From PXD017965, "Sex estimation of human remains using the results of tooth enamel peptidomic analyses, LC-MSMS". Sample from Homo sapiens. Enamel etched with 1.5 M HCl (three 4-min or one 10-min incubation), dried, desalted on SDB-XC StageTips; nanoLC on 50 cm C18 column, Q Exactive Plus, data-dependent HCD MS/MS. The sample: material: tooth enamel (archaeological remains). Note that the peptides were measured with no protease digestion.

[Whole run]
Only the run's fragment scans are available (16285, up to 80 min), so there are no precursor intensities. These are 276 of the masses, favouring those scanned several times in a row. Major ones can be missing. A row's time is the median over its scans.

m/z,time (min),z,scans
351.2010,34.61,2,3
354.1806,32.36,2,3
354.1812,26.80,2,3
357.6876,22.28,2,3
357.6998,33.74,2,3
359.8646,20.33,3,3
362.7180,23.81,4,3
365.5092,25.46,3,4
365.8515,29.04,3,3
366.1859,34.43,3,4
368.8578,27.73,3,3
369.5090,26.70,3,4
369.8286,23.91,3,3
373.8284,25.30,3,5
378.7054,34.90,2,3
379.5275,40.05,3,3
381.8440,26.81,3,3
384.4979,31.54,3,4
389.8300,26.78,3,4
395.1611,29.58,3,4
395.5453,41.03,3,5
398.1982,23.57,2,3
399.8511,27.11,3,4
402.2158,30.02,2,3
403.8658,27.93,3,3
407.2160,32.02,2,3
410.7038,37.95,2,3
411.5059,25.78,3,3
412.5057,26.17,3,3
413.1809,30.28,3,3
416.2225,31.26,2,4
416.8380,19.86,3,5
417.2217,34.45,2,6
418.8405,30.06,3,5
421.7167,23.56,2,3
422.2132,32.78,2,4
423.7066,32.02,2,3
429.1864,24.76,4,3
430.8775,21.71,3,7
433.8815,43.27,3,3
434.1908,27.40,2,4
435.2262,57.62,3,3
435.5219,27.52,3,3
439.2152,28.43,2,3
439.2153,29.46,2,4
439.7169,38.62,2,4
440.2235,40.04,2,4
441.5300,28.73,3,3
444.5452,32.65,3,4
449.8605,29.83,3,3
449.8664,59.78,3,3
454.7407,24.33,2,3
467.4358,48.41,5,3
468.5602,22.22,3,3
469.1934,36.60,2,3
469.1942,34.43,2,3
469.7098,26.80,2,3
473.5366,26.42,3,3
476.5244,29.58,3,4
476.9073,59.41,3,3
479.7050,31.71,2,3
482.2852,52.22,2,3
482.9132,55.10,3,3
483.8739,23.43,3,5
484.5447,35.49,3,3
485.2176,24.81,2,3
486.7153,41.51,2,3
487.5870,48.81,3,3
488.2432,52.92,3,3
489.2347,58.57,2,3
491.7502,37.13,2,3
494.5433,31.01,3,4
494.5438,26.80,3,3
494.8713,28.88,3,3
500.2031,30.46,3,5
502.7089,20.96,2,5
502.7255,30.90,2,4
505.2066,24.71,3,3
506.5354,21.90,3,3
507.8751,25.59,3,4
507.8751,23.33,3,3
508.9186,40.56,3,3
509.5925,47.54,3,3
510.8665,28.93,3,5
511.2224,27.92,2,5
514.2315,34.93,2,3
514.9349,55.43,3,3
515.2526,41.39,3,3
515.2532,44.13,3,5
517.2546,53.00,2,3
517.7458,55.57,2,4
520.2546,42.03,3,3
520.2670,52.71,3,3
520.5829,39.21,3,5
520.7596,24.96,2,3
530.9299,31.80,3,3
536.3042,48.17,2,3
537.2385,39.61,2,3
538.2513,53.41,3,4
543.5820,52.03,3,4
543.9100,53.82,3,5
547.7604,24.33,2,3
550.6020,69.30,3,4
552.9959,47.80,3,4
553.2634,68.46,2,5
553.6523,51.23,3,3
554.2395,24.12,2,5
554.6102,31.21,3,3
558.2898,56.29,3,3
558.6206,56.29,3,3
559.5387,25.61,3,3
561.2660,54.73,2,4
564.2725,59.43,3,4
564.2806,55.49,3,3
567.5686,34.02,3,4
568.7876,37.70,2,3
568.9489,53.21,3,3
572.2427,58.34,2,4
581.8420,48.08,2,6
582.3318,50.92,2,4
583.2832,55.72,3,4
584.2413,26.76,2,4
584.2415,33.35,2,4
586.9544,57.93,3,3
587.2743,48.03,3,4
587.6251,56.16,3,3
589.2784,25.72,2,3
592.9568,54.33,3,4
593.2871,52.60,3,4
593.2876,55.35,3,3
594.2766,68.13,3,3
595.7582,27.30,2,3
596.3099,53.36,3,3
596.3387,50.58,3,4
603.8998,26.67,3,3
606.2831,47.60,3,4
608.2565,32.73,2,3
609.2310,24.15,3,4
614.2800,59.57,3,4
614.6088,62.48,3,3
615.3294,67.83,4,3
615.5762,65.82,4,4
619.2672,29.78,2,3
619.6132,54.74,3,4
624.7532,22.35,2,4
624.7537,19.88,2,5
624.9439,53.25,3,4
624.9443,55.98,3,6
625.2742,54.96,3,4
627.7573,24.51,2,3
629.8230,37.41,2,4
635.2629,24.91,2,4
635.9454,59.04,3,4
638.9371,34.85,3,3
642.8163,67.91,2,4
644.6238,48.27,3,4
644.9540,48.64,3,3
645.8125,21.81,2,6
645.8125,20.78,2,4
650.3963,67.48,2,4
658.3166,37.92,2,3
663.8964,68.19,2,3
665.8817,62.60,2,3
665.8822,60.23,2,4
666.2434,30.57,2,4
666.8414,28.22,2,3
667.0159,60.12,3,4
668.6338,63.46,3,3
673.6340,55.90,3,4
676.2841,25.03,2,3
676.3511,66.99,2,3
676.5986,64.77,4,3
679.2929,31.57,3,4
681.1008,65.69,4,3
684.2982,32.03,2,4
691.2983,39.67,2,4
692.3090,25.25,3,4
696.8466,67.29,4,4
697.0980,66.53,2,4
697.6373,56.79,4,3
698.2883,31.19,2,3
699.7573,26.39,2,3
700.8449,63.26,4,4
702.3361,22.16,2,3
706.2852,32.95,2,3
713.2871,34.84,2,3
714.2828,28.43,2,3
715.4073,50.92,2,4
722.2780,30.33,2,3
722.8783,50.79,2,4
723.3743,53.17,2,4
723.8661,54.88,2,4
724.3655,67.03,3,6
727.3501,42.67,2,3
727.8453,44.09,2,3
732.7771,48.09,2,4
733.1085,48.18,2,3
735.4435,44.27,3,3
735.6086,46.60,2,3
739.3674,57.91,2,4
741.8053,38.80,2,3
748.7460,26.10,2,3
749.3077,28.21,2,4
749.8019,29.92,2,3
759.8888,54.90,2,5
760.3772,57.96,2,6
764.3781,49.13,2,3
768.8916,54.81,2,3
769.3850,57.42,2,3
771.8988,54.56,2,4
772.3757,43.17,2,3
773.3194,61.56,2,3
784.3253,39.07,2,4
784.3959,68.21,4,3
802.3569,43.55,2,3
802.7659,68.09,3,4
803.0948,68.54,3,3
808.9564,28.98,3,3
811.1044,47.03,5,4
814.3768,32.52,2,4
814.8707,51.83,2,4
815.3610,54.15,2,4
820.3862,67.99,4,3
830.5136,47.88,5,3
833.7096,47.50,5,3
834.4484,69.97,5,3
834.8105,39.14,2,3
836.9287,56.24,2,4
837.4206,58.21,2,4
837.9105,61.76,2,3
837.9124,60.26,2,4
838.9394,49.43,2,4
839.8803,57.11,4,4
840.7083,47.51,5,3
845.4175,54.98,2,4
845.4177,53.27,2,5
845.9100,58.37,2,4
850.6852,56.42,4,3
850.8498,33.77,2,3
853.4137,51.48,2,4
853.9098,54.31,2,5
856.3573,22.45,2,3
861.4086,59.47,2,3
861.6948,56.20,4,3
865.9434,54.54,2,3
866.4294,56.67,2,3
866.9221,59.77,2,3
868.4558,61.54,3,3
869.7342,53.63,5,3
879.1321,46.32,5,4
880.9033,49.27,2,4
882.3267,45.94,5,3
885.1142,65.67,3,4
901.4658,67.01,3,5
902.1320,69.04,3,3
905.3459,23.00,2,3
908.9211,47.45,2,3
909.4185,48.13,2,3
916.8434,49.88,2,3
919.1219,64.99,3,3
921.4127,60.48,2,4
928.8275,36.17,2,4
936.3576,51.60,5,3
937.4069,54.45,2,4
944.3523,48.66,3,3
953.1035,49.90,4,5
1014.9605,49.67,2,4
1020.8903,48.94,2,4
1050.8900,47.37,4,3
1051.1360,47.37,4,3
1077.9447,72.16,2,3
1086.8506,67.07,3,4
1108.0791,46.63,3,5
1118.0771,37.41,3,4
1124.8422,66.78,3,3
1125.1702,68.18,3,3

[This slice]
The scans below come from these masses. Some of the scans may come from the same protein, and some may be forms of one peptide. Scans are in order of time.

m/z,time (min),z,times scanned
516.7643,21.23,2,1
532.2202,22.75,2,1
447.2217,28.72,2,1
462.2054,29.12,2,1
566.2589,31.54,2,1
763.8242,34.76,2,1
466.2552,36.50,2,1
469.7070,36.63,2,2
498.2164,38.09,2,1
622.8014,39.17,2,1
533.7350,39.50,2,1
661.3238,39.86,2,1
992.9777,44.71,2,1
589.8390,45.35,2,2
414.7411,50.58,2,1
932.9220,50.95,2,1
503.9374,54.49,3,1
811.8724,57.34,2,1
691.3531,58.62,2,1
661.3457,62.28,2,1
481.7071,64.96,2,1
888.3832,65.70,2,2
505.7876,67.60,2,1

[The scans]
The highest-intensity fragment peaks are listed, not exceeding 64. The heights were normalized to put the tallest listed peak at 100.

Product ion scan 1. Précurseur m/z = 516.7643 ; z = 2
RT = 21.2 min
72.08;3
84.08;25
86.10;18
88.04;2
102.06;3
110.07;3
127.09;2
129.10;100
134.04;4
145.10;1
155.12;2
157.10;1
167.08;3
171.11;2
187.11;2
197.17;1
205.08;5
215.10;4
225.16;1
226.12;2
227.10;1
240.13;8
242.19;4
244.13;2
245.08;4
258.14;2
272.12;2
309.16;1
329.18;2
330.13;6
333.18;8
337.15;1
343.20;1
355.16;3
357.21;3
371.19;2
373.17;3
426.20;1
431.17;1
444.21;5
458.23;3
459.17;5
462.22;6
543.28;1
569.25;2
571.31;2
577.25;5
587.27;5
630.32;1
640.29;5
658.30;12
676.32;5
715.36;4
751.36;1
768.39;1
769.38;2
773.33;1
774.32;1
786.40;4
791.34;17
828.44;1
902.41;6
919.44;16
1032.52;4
Assignment: IKDVDEKAD - 0.99
Source protein: Serine protease HTRA1 (HTRA1, Q92743)
Annotation: 72.08: V immonium, 84.08: K-NH3 immonium, 86.10: L/I immonium, 88.04: D immonium, 102.06: E immonium, 134.04: y1, 205.08: y2, 225.16: b2-NH3, 242.19: b2, 329.18: int. EKA, 330.13: int. DVD, 333.18: y3, 343.20: int. KDV, 355.16: int. DEK-H2O, 357.21: b3, 373.17: int. DEK, 444.21: y4-H2O, 458.23: int. KDVD, 459.17: int. DVDE, 462.22: y4, 571.31: b5, 577.25: y5, 658.30: y6-H2O, 676.32: y6, 773.33: y7-H2O, 774.32: y7-NH3, 791.34: y7, 828.44: b7, 902.41: y8-NH3, 919.44: y8, 1032.52: p

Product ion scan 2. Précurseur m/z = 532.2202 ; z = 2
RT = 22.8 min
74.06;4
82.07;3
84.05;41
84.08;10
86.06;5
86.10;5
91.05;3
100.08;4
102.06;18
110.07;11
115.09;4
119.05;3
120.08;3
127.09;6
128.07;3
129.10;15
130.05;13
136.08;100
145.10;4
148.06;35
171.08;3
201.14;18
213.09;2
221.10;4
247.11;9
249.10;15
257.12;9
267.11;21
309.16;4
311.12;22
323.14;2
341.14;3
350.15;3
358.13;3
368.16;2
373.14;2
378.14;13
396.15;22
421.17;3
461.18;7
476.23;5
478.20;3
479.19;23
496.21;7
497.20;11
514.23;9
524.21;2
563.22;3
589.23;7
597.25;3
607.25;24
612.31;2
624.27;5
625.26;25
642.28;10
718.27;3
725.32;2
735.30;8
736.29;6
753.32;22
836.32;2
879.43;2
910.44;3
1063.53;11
Assignment: EHETQQYE - 0.98
Source protein: Ameloblastin (AMBN, Q9NP70)
Annotation: 74.06: T immonium, 84.05: E-H2O immonium, 102.06: a1, 110.07: H immonium, 130.05: y1-H2O, 136.08: Y immonium, 148.06: y1, 257.12: int. QQ, 267.11: b2, 311.12: y2, 368.16: a3, 378.14: b3-H2O, 396.15: b3, 421.17: y3-H2O, 479.19: b4-H2O, 496.21: int. HETQ, 497.20: b4, 607.25: b5-H2O, 625.26: b5, 725.32: a6, 735.30: b6-H2O, 736.29: b6-NH3, 753.32: b6

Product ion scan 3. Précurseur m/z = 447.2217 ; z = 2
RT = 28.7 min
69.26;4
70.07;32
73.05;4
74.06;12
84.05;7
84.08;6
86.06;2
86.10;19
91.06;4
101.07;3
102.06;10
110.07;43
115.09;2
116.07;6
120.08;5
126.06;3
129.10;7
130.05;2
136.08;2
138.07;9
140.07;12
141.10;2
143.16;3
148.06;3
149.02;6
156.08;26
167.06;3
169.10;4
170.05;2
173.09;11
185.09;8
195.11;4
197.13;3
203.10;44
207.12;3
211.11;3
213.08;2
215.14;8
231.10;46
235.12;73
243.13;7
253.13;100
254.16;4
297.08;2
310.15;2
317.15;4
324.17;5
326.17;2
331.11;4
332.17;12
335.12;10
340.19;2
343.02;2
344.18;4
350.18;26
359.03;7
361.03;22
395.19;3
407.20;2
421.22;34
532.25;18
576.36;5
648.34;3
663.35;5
Assignment: TELEPAPH - 0.99
Source protein: Ameloblastin (AMBN, Q9NP70)
Annotation: 70.07: P immonium, 74.06: a1, 84.05: E-H2O immonium, 86.10: L/I immonium, 102.06: E immonium, 110.07: H immonium, 138.07: y1-H2O, 141.10: int. PA-CO, 156.08: y1, 169.10: int. PA, 203.10: a2, 211.11: y4++, 213.08: b2-H2O, 215.14: int. EL-CO, 231.10: b2, 235.12: y2-H2O, 243.13: int. EL, 253.13: y2, 324.17: y3, 326.17: b3-H2O, 340.19: int. LEP, 344.18: b3, 395.19: int. EPAP, 421.22: y4, 532.25: y5-H2O, 663.35: y6

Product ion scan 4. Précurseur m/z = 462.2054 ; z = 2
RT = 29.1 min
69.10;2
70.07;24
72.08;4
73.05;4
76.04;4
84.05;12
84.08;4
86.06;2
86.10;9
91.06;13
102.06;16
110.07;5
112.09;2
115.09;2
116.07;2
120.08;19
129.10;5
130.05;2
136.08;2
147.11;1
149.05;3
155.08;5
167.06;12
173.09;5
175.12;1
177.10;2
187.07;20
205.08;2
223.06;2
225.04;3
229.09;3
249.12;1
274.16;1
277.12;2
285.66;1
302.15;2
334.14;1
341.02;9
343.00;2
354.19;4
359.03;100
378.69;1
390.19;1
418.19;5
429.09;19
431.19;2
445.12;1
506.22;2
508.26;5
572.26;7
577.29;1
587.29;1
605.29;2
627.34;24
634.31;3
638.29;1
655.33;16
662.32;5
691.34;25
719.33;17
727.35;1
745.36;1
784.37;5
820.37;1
Assignment: GGM(ox)RPGFEG - 0.99
Source protein: Ameloblastin (AMBN, Q9NP70)
Annotation: 70.07: P immonium, 76.04: y1, 84.05: E-H2O immonium, 102.06: E immonium, 112.09: R-NH3 immonium, 120.08: F immonium, 187.07: y2-H2O, 205.08: y2, 302.15: int. PGF, 334.14: y3-H2O, 354.19: b4-CH4SO, 390.19: a4, 418.19: b4, 431.19: int. PGFE, 506.22: y5, 508.26: b6-CH4SO, 572.26: b6, 655.33: b7-CH4SO, 662.32: y6, 691.34: a7, 719.33: b7, 745.36: y7-CH4SO, 784.37: b8-CH4SO

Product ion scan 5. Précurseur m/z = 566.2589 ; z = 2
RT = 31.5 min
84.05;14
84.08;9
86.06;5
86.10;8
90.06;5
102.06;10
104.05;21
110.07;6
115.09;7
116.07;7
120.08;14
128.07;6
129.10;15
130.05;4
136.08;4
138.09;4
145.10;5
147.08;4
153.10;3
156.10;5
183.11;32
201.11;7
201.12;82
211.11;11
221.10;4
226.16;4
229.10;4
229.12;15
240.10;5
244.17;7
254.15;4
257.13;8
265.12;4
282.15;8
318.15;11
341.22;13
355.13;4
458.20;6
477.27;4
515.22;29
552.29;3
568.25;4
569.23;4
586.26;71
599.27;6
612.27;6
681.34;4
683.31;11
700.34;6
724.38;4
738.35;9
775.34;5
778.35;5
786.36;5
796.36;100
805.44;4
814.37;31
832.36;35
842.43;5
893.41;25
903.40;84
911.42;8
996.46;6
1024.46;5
Assignment: EVAGGREDPMA - 0.99
Source protein: Ameloblastin (AMBN, Q9NP70)
Annotation: 84.05: E-H2O immonium, 90.06: y1, 102.06: a1, 104.05: M immonium, 201.11: int. PM-CO, 201.12: a2, 211.11: b2-H2O, 221.10: y2, 229.10: int. PM, 229.12: b2, 282.15: b3-H2O, 318.15: y3, 458.20: int. GRED, 552.29: b6-H2O, 681.34: b7-H2O, 775.34: y7, 796.36: b8-H2O, 814.37: b8, 832.36: y8, 893.41: b9-H2O, 903.40: y9, 911.42: b9, 1024.46: b10-H2O

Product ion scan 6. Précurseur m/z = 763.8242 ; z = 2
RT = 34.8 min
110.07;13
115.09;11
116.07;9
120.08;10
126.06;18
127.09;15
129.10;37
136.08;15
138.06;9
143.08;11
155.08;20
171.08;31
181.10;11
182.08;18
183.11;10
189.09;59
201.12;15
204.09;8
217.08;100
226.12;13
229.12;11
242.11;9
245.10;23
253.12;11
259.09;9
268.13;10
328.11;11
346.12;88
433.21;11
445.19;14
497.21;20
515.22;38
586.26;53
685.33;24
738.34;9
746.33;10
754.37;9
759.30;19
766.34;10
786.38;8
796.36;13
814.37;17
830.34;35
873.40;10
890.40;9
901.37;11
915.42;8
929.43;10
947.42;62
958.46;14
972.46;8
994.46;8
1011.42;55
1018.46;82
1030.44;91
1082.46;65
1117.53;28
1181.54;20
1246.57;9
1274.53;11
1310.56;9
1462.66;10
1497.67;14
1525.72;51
Assignment: SEEVAGGREDPM(ox)AY - 0.99
Source protein: Ameloblastin (AMBN, Q9NP70)
Annotation: 136.08: Y immonium, 182.08: y1, 189.09: a2, 201.12: int. EV-CO, 217.08: b2, 229.12: int. EV, 245.10: int. PM(ox), 253.12: y2, 259.09: int. EE, 328.11: b3-H2O, 346.12: b3, 433.21: y4-CH4SO, 445.19: b4, 497.21: y4, 786.38: b8, 890.40: y8-CH4SO, 915.42: b9, 947.42: y9-CH4SO, 1011.42: y9, 1018.46: y10-CH4SO, 1030.44: b10, 1082.46: y10, 1117.53: y11-CH4SO, 1246.57: y12-CH4SO, 1274.53: b12, 1310.56: y12

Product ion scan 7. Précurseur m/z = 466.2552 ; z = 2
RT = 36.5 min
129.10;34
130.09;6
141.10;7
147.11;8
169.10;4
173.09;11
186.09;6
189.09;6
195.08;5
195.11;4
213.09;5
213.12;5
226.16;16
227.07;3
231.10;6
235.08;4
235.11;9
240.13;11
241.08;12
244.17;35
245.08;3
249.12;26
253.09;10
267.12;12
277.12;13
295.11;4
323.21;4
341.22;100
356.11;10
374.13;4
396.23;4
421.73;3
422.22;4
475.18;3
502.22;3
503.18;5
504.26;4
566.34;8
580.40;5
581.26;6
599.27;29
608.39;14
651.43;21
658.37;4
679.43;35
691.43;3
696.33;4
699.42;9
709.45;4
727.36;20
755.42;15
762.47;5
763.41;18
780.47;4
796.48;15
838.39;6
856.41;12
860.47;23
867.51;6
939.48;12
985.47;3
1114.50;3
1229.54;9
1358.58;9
Assignment: APARLGIM(ox)S - 0.99
Source protein: Ameloblastin (AMBN, Q9NP70)
Annotation: 141.10: a2, 169.10: b2, 189.09: y2-CH4SO, 235.08: y2-H2O, 240.13: b3, 253.09: y2, 396.23: b4, 421.73: y8-H2O++, 422.22: y8-NH3++, 566.34: b6, 651.43: a7, 679.43: b7, 699.42: y7-CH4SO, 763.41: y7, 860.47: y8

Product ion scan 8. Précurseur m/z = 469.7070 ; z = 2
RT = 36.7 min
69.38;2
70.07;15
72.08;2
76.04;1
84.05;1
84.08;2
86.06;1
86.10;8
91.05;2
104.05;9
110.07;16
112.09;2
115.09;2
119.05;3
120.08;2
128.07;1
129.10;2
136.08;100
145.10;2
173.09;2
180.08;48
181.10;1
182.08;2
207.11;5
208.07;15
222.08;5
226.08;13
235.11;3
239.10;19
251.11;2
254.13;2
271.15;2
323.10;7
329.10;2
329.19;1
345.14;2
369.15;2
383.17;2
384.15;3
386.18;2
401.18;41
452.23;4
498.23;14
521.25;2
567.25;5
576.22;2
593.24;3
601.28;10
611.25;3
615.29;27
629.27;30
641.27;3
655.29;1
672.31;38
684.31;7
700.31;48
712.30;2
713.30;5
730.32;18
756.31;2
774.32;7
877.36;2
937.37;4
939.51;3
Assignment: REDPMAYG - 0.99
Source protein: Ameloblastin (AMBN, Q9NP70)
Annotation: 70.07: P immonium, 76.04: y1, 84.05: E-H2O immonium, 104.05: M immonium, 112.09: R-NH3 immonium, 136.08: Y immonium, 207.11: int. AY-CO, 235.11: int. AY, 239.10: y2, 383.17: b3-H2O, 384.15: b3-NH3, 401.18: b3, 498.23: b4, 601.28: a5, 629.27: b5, 672.31: a6, 700.31: b6

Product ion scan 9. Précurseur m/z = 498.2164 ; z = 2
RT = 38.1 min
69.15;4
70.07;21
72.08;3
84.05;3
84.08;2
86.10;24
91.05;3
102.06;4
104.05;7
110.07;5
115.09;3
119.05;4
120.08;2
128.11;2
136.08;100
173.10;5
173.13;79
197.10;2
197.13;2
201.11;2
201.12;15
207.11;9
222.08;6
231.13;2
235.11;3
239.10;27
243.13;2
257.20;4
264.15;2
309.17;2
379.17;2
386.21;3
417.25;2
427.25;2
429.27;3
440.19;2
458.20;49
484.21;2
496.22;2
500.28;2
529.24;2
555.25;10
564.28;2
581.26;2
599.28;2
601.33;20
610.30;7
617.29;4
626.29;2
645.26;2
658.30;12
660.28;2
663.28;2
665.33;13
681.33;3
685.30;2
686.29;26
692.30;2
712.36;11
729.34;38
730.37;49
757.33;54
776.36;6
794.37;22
Against scan 8, this peptide measures about 57.02 Da heavier. Recurring here: that scan's y2. Moved by the same mass: scan 8's b3 to 458.20 (b4 here), b4 to 555.25 (b5 here), b5 to 686.29 (b6 here), b6 to 757.33 (b7 here).
Assignment: GREDPMAYG - 0.95
Source protein: Ameloblastin (AMBN, Q9NP70)
Annotation: 70.07: P immonium, 84.05: E-H2O immonium, 102.06: E immonium, 104.05: M immonium, 136.08: Y immonium, 197.10: b2-NH3, 207.11: int. AY-CO, 235.11: int. AY, 239.10: y2, 379.17: b7++, 440.19: b4-H2O, 458.20: b4, 555.25: b5, 658.30: a6, 686.29: b6, 729.34: a7, 757.33: b7

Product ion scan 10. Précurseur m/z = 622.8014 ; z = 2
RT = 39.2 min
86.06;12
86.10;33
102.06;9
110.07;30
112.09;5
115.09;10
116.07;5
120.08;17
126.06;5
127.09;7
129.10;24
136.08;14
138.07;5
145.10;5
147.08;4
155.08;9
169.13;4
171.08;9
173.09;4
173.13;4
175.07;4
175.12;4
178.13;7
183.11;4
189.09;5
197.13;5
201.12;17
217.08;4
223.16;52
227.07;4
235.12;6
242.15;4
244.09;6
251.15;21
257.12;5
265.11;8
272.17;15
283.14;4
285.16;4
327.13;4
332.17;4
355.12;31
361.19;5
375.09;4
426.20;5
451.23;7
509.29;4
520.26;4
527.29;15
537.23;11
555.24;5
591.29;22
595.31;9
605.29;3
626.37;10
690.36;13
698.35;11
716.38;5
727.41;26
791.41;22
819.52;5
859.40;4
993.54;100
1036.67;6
Assignment: (pyro)-QDQVTVAM(ox)TPR - 0.99
Source protein: Prothrombin (F2, P00734)
Annotation: 112.09: R-NH3 immonium, 175.12: y1, 227.07: b2, 272.17: y2, 327.13: a3, 355.12: b3, 520.26: y4, 527.29: y5-CH4SO, 537.23: b5-H2O, 555.24: b5, 591.29: y5, 626.37: y6-CH4SO, 690.36: y6, 727.41: y7-CH4SO, 791.41: y7

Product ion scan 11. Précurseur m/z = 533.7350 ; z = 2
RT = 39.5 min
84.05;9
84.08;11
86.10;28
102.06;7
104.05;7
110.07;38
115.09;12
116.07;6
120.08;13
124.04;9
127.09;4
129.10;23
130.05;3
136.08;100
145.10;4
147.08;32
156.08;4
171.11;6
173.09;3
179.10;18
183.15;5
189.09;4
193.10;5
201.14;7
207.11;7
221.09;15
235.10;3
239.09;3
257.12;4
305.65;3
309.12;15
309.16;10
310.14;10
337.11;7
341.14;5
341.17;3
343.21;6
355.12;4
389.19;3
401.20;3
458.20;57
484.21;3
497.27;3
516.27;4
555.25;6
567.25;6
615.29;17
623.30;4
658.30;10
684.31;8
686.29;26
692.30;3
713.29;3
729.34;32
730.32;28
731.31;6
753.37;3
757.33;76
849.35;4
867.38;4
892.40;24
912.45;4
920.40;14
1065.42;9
Against scan 9, the neutral mass is about 71.04 Da heavier. Shared peaks include scan 9's b4, b5, b6 and b7. Moved by the same mass: scan 9's y2 to 310.14 (y3 here).
Assignment: GREDPMAYGA - 0.99
Source protein: Ameloblastin (AMBN, Q9NP70)
Annotation: 84.05: E-H2O immonium, 102.06: E immonium, 104.05: M immonium, 136.08: Y immonium, 147.08: y2, 193.10: int. YG-CO, 221.09: int. YG, 310.14: y3, 458.20: b4, 555.25: b5, 658.30: a6, 686.29: b6, 729.34: a7, 757.33: b7, 892.40: a8, 920.40: b8

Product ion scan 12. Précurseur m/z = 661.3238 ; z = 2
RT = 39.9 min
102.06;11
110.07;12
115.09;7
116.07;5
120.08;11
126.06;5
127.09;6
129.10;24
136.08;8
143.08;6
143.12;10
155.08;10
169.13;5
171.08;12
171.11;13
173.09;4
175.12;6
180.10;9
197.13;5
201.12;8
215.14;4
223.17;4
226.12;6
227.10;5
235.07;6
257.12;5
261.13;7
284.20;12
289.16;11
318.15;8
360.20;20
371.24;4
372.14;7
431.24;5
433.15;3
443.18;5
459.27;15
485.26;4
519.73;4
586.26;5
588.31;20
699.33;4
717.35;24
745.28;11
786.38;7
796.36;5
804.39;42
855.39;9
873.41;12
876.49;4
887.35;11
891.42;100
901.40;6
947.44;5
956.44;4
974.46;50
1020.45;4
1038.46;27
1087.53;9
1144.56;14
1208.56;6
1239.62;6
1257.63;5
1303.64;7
Assignment: LGIM(ox)SSEEVAGGR - 0.99
Source protein: Ameloblastin (AMBN, Q9NP70)
Annotation: 102.06: E immonium, 143.12: a2, 171.11: b2, 175.12: y1, 235.07: int. M(ox)S, 261.13: int. IM(ox), 284.20: b3, 289.16: y3, 318.15: int. GIM(ox), 360.20: y4, 431.24: b4, 459.27: y5, 519.73: y10++, 588.31: y6, 717.35: y7, 786.38: y8-H2O, 804.39: y8, 873.41: y9-H2O, 891.42: y9, 974.46: y10-CH4SO, 1020.45: y10-H2O, 1038.46: y10, 1144.56: y12-CH4SO, 1208.56: y12

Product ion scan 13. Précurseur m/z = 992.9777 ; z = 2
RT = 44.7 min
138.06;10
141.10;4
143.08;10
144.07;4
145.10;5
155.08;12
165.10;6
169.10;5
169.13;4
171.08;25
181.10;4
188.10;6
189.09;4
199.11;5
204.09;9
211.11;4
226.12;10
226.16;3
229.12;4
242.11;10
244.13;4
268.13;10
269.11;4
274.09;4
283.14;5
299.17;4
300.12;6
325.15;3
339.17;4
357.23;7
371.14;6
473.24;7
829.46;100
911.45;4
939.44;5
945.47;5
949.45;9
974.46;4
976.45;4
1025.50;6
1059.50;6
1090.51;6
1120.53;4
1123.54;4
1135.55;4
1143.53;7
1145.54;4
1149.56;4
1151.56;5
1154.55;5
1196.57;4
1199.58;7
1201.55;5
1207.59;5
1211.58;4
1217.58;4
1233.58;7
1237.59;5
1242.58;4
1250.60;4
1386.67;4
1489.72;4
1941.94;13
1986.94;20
Assignment: no peptide assigned

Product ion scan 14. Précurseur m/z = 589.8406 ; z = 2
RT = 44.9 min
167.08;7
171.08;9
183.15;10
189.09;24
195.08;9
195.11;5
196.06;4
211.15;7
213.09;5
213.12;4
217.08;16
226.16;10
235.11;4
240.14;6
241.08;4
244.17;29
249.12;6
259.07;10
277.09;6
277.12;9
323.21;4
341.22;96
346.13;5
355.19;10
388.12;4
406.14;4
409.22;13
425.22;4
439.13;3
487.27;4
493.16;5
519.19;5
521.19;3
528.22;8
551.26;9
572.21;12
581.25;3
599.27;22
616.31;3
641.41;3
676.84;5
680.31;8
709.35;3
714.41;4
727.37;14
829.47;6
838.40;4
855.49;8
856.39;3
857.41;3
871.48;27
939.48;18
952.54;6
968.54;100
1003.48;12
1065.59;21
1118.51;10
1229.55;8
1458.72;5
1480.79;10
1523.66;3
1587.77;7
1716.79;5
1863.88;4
Assignment: not identified

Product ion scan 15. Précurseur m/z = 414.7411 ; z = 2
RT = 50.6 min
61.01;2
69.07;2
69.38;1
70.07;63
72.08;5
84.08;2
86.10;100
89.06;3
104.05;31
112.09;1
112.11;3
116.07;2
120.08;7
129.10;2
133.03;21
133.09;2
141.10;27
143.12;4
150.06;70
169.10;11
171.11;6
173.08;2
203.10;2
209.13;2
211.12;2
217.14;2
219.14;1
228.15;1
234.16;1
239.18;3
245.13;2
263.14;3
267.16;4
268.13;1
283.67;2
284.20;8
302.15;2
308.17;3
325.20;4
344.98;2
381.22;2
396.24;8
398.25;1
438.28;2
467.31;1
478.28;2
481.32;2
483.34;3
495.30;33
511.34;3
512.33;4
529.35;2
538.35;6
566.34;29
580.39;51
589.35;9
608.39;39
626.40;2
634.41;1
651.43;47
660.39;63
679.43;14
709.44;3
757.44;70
Compared with scan 7, the neutral mass is about 103.03 Da lighter. The peaks in common include scan 7's b2, b4, b6 and b7. Moved by the same mass: that scan's y2 to 150.06 (y1 here), y7 to 660.39 (y6 here), y8 to 757.44 (y7 here).
Assignment: APARLGIM - 0.99
Source protein: Ameloblastin (AMBN, Q9NP70)
Annotation: 70.07: P immonium, 86.10: L/I immonium, 104.05: M immonium, 112.09: R-NH3 immonium, 141.10: a2, 143.12: int. LG-CO, 150.06: y1, 169.10: b2, 171.11: int. LG, 228.15: int. AR, 245.13: y2-H2O, 263.14: y2, 283.67: b6++, 284.20: int. LGI, 302.15: y3-H2O, 325.20: int. PAR, 396.24: b4, 398.25: int. ARLG, 438.28: int. PARL, 495.30: int. PARLG, 538.35: a6, 566.34: b6, 589.35: y5, 608.39: int. PARLGI, 651.43: a7, 660.39: y6, 679.43: b7, 757.44: y7

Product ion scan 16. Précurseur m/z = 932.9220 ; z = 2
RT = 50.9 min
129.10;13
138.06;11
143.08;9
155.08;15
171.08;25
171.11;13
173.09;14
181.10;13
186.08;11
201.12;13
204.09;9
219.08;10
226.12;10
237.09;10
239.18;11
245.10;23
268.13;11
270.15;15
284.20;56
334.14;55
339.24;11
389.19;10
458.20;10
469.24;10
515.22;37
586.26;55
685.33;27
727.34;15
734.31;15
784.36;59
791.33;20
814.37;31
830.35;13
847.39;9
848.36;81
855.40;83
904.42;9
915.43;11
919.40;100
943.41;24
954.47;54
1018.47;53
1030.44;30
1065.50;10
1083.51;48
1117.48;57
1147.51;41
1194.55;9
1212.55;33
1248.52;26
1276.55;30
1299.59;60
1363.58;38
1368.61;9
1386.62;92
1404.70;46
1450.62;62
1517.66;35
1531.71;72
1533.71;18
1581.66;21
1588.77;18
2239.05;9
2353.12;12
Against scan 12, the neutral mass is about 543.20 Da heavier. Recurring here: that scan's b2 and b3. Shifted by that mass: scan 12's y10 to 1581.66 (y15 here).
Assignment: LGIMSSEEVAGGREDPM(ox)A - 0.99
Source protein: Ameloblastin (AMBN, Q9NP70)
Annotation: 171.11: b2, 173.09: y2-CH4SO, 219.08: y2-H2O, 237.09: y2, 270.15: y3-CH4SO, 284.20: b3, 334.14: y3, 389.19: int. GIMS, 458.20: int. GRED, 727.34: y7-CH4SO, 784.36: y8-CH4SO, 791.33: y7, 830.35: y8-H2O, 847.39: b8, 848.36: y8, 855.40: y9-CH4SO, 919.40: y9, 954.47: y10-CH4SO, 1018.47: y10, 1083.51: y11-CH4SO, 1147.51: y11, 1212.55: y12-CH4SO, 1276.55: y12, 1299.59: y13-CH4SO, 1363.58: y13, 1386.62: y14-CH4SO, 1450.62: y14, 1517.66: y15-CH4SO, 1531.71: b15, 1581.66: y15

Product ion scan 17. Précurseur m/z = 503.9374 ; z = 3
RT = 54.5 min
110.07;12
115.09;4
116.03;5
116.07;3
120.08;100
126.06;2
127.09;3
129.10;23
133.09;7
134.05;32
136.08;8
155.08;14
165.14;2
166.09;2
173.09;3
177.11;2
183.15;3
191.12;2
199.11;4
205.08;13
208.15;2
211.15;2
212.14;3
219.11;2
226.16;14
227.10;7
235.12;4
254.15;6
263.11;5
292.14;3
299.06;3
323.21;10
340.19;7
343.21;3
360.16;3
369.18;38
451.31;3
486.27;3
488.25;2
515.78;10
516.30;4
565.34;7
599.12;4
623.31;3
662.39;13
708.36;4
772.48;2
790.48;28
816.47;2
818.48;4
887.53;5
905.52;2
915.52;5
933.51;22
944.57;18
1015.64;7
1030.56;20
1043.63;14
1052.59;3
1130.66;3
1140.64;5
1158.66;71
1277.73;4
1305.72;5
Assignment: KPPKPELPGVDFAD - 0.99
Source protein: Ameloblastin (AMBN, Q9NP70)
Annotation: 116.03: y1-H2O, 120.08: F immonium, 127.09: int. PG-CO, 134.05: y1, 155.08: int. PG, 183.15: int. LP-CO, 191.12: int. FA-CO, 199.11: int. PE-CO, 205.08: y2, 208.15: b2-H2O, 211.15: int. LP, 219.11: int. FA, 226.16: b2, 227.10: int. PE, 254.15: int. PGV, 263.11: int. DF, 323.21: b3, 340.19: int. PEL, 369.18: int. PGVD, 451.31: b4, 565.34: int. PKPEL, 662.39: int. PPKPEL, 772.48: b7-H2O, 790.48: b7, 1015.64: a10, 1043.63: b10, 1130.66: a11, 1140.64: b11-H2O, 1158.66: b11, 1277.73: a12, 1305.72: b12

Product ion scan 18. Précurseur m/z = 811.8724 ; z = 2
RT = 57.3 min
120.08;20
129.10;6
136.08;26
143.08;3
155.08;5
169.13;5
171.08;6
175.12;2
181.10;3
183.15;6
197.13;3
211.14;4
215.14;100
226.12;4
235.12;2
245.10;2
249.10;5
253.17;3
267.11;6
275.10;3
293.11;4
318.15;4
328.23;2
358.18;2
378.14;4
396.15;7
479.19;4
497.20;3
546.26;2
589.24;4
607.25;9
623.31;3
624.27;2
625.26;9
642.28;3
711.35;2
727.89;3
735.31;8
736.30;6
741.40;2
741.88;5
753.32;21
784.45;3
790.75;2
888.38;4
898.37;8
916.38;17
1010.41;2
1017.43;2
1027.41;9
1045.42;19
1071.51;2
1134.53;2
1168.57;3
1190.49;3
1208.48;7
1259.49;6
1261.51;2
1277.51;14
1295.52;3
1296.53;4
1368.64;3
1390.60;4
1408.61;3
Against scan 2, the neutral mass is about 559.30 Da heavier. Recurring here: scan 2's b2, b3, b4, b5 and b6.
Assignment: EHETQQYEYSLPV - 0.99
Source protein: Ameloblastin (AMBN, Q9NP70)
Annotation: 136.08: Y immonium, 183.15: int. LP-CO, 197.13: y2-H2O, 211.14: int. LP, 215.14: y2, 249.10: b2-H2O, 267.11: b2, 275.10: int. YE-H2O, 293.11: int. YE, 328.23: y3, 378.14: b3-H2O, 396.15: b3, 479.19: b4-H2O, 497.20: b4, 607.25: b5-H2O, 625.26: b5, 735.31: b6-H2O, 736.30: b6-NH3, 753.32: b6, 898.37: b7-H2O, 916.38: b7, 1017.43: a8, 1027.41: b8-H2O, 1045.42: b8, 1208.48: b9, 1277.51: b10-H2O, 1295.52: b10, 1390.60: b11-H2O, 1408.61: b11

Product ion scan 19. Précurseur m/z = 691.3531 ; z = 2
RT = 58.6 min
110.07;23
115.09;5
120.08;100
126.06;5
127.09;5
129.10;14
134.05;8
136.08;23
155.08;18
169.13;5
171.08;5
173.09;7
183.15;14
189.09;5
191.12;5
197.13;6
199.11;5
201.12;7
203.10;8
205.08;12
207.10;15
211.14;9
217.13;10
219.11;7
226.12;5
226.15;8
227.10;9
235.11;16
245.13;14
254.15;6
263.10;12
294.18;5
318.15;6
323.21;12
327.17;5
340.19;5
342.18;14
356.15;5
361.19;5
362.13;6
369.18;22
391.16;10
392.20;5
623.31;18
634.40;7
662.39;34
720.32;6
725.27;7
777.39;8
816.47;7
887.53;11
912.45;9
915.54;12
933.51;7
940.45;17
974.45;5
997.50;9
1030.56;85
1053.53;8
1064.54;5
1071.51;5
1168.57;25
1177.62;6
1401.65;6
Against scan 17, the neutral mass is about 128.10 Da lighter. Recurring here: scan 17's y1 and y2. Moved by the same mass: that scan's b4 to 323.21 (b3 here), b7 to 662.39 (b6 here), b10 to 915.54 (b9 here), b11 to 1030.56 (b10 here), b12 to 1177.62 (b11 here).
Assignment: PPKPELPGVDFAD - 0.99
Source protein: Ameloblastin (AMBN, Q9NP70)
Annotation: 120.08: F immonium, 134.05: y1, 205.08: y2, 254.15: int. PGV, 323.21: b3, 340.19: int. PEL, 369.18: int. PGVD, 634.40: a6, 662.39: b6, 720.32: y7, 915.54: b9, 1030.56: b10, 1177.62: b11

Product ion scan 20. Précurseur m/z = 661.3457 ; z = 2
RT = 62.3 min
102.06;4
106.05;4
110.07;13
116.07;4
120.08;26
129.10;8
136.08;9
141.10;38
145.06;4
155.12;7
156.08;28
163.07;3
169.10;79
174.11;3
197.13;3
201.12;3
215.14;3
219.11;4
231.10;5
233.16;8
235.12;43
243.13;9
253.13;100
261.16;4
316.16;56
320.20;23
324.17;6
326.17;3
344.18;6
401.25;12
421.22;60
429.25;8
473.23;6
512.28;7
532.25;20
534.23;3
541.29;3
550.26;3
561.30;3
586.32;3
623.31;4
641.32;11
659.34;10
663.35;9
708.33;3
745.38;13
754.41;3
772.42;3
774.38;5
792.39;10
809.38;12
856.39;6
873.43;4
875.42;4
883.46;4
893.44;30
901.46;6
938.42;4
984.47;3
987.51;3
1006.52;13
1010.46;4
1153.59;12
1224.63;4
Relative to scan 3, this peptide measures about 428.25 Da heavier. The peaks in common include that scan's y1, y2, y3, y4 and y6. Shifted by that mass: that scan's b2 to 659.34 (b6 here), b3 to 772.42 (b7 here).
Assignment: PAFLTELEPAPH - 0.99
Source protein: Ameloblastin (AMBN, Q9NP70)
Annotation: 102.06: E immonium, 110.07: H immonium, 120.08: F immonium, 141.10: a2, 156.08: y1, 169.10: b2, 197.13: int. LT-H2O, 215.14: int. LT, 219.11: int. AF, 231.10: int. TE, 233.16: int. FL-CO, 235.12: y2-H2O, 243.13: int. EL, 253.13: y2, 261.16: int. FL, 316.16: b3, 324.17: y3, 326.17: int. LTE-H2O, 344.18: int. LTE, 401.25: a4, 421.22: y4, 429.25: b4, 512.28: b5-H2O, 532.25: y5-H2O, 550.26: y5, 659.34: b6, 663.35: y6, 754.41: b7-H2O, 772.42: b7, 774.38: y7-H2O, 792.39: y7, 875.42: y8-H2O, 883.46: b8-H2O, 893.44: y8, 901.46: b8, 1006.52: y9, 1153.59: y10, 1224.63: y11

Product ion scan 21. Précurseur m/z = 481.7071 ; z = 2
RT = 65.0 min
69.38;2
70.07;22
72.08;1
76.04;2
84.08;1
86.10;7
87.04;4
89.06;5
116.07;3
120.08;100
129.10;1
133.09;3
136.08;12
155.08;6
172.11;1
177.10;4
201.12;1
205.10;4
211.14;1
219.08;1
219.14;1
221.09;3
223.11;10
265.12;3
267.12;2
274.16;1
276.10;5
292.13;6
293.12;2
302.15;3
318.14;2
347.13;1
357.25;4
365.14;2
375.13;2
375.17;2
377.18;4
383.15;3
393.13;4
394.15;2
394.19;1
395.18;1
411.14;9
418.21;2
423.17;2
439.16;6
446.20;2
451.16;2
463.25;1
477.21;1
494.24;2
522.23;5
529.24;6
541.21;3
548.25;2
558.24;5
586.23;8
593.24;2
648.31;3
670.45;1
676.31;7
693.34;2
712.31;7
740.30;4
Assignment: YGAM(ox)FPGFG - 0.99
Source protein: Ameloblastin (AMBN, Q9NP70)
Annotation: 70.07: P immonium, 76.04: y1, 120.08: F immonium, 136.08: Y immonium, 155.08: int. PG, 205.10: y2-H2O, 219.08: int. AM(ox), 221.09: b2, 223.11: y2, 276.10: int. GAM(ox), 292.13: b3, 302.15: int. FPG, 377.18: y4, 423.17: int. GAM(ox)F, 439.16: b4, 522.23: b5-CH4SO, 558.24: a5, 586.23: b5, 676.31: b7-CH4SO, 712.31: a7, 740.30: b7

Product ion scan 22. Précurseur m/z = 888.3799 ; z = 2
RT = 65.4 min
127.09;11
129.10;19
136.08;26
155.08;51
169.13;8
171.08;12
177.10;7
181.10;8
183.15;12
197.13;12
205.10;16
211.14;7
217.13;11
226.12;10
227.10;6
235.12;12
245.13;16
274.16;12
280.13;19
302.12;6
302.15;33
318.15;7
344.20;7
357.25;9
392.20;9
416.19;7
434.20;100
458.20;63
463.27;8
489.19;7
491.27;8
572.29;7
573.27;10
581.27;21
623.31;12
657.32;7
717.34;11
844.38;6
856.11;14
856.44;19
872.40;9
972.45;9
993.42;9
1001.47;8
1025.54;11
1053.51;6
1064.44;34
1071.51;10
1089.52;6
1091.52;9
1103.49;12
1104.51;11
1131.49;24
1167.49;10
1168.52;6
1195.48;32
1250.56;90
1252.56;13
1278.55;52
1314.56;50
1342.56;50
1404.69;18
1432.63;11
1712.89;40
Assignment: GREDPM(ox)AYGAMFPGFGG - 0.90
Source protein: Ameloblastin (AMBN, Q9NP70)
Annotation: 136.08: Y immonium, 280.13: y3, 302.15: int. FPG, 434.20: y5, 458.20: b4, 581.27: y6, 993.42: b9, 1064.44: b10, 1131.49: b11-CH4SO, 1167.49: a11, 1195.48: b11, 1278.55: b12-CH4SO, 1314.56: a12, 1342.56: b12, 1432.63: b14-CH4SO

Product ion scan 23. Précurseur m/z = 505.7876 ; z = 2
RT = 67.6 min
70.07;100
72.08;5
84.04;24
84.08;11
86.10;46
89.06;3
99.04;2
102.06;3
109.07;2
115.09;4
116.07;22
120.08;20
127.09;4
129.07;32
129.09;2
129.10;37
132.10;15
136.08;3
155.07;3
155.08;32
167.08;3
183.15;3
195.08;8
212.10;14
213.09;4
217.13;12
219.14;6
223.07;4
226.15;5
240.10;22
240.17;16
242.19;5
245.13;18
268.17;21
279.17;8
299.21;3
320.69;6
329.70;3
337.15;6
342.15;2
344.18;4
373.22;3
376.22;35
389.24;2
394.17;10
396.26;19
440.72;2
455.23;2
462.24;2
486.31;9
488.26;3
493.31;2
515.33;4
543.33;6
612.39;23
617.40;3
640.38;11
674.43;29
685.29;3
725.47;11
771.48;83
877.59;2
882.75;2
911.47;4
Assignment: (pyro)-QQPGLKPFL - 0.99
Source protein: Ameloblastin (AMBN, Q9NP70)
Annotation: 70.07: P immonium, 84.04: a1, 84.08: K-NH3 immonium, 86.10: L/I immonium, 120.08: F immonium, 127.09: int. PG-CO, 132.10: y1, 155.08: int. PG, 212.10: a2, 217.13: int. PF-CO, 223.07: b2-NH3, 226.15: int. KP, 240.10: b2, 242.19: int. LK, 245.13: int. PF, 268.17: int. PGL, 279.17: y2, 299.21: int. GLK, 337.15: b3, 373.22: int. KPF, 376.22: y3, 394.17: b4, 396.26: int. PGLK, 486.31: y4-H2O, 493.31: int. PGLKP, 617.40: y5, 674.43: y6, 771.48: y7

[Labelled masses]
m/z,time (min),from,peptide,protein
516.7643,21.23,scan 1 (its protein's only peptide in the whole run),IKDVDEKAD,HTRA1 (rests on one peptide)
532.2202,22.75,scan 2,EHETQQYE,AMBN
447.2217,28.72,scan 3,TELEPAPH,AMBN
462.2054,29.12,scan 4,GGM(ox)RPGFEG,AMBN
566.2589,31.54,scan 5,EVAGGREDPMA,AMBN
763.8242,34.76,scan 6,SEEVAGGREDPM(ox)AY,AMBN
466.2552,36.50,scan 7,APARLGIM(ox)S,AMBN
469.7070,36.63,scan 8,REDPMAYG,AMBN
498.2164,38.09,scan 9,GREDPMAYG,AMBN
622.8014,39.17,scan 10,(pyro)-QDQVTVAM(ox)TPR,F2
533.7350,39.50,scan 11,GREDPMAYGA,AMBN
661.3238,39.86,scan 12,LGIM(ox)SSEEVAGGR,AMBN
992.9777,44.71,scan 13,unlabelled,-
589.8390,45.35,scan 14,unlabelled,-
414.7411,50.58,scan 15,APARLGIM,AMBN
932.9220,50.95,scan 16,LGIMSSEEVAGGREDPM(ox)A,AMBN
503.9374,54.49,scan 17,KPPKPELPGVDFAD,AMBN
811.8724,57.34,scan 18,EHETQQYEYSLPV,AMBN
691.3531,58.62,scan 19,PPKPELPGVDFAD,AMBN
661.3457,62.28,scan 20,PAFLTELEPAPH,AMBN
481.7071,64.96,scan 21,YGAM(ox)FPGFG,AMBN
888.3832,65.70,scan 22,GREDPM(ox)AYGAMFPGFGG,AMBN
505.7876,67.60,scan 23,(pyro)-QQPGLKPFL,AMBN

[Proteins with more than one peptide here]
- Scans 2, 3, 4, 5, 6, 7, 8, 9, 11, 12, 15, 16, 17, 18, 19, 20, 21, 22 and 23: 19 peptides of Ameloblastin (AMBN, Q9NP70). These scans cover residues 93-105, 119-127, 172-185, 253-291 and 339-350 of its 447 residues.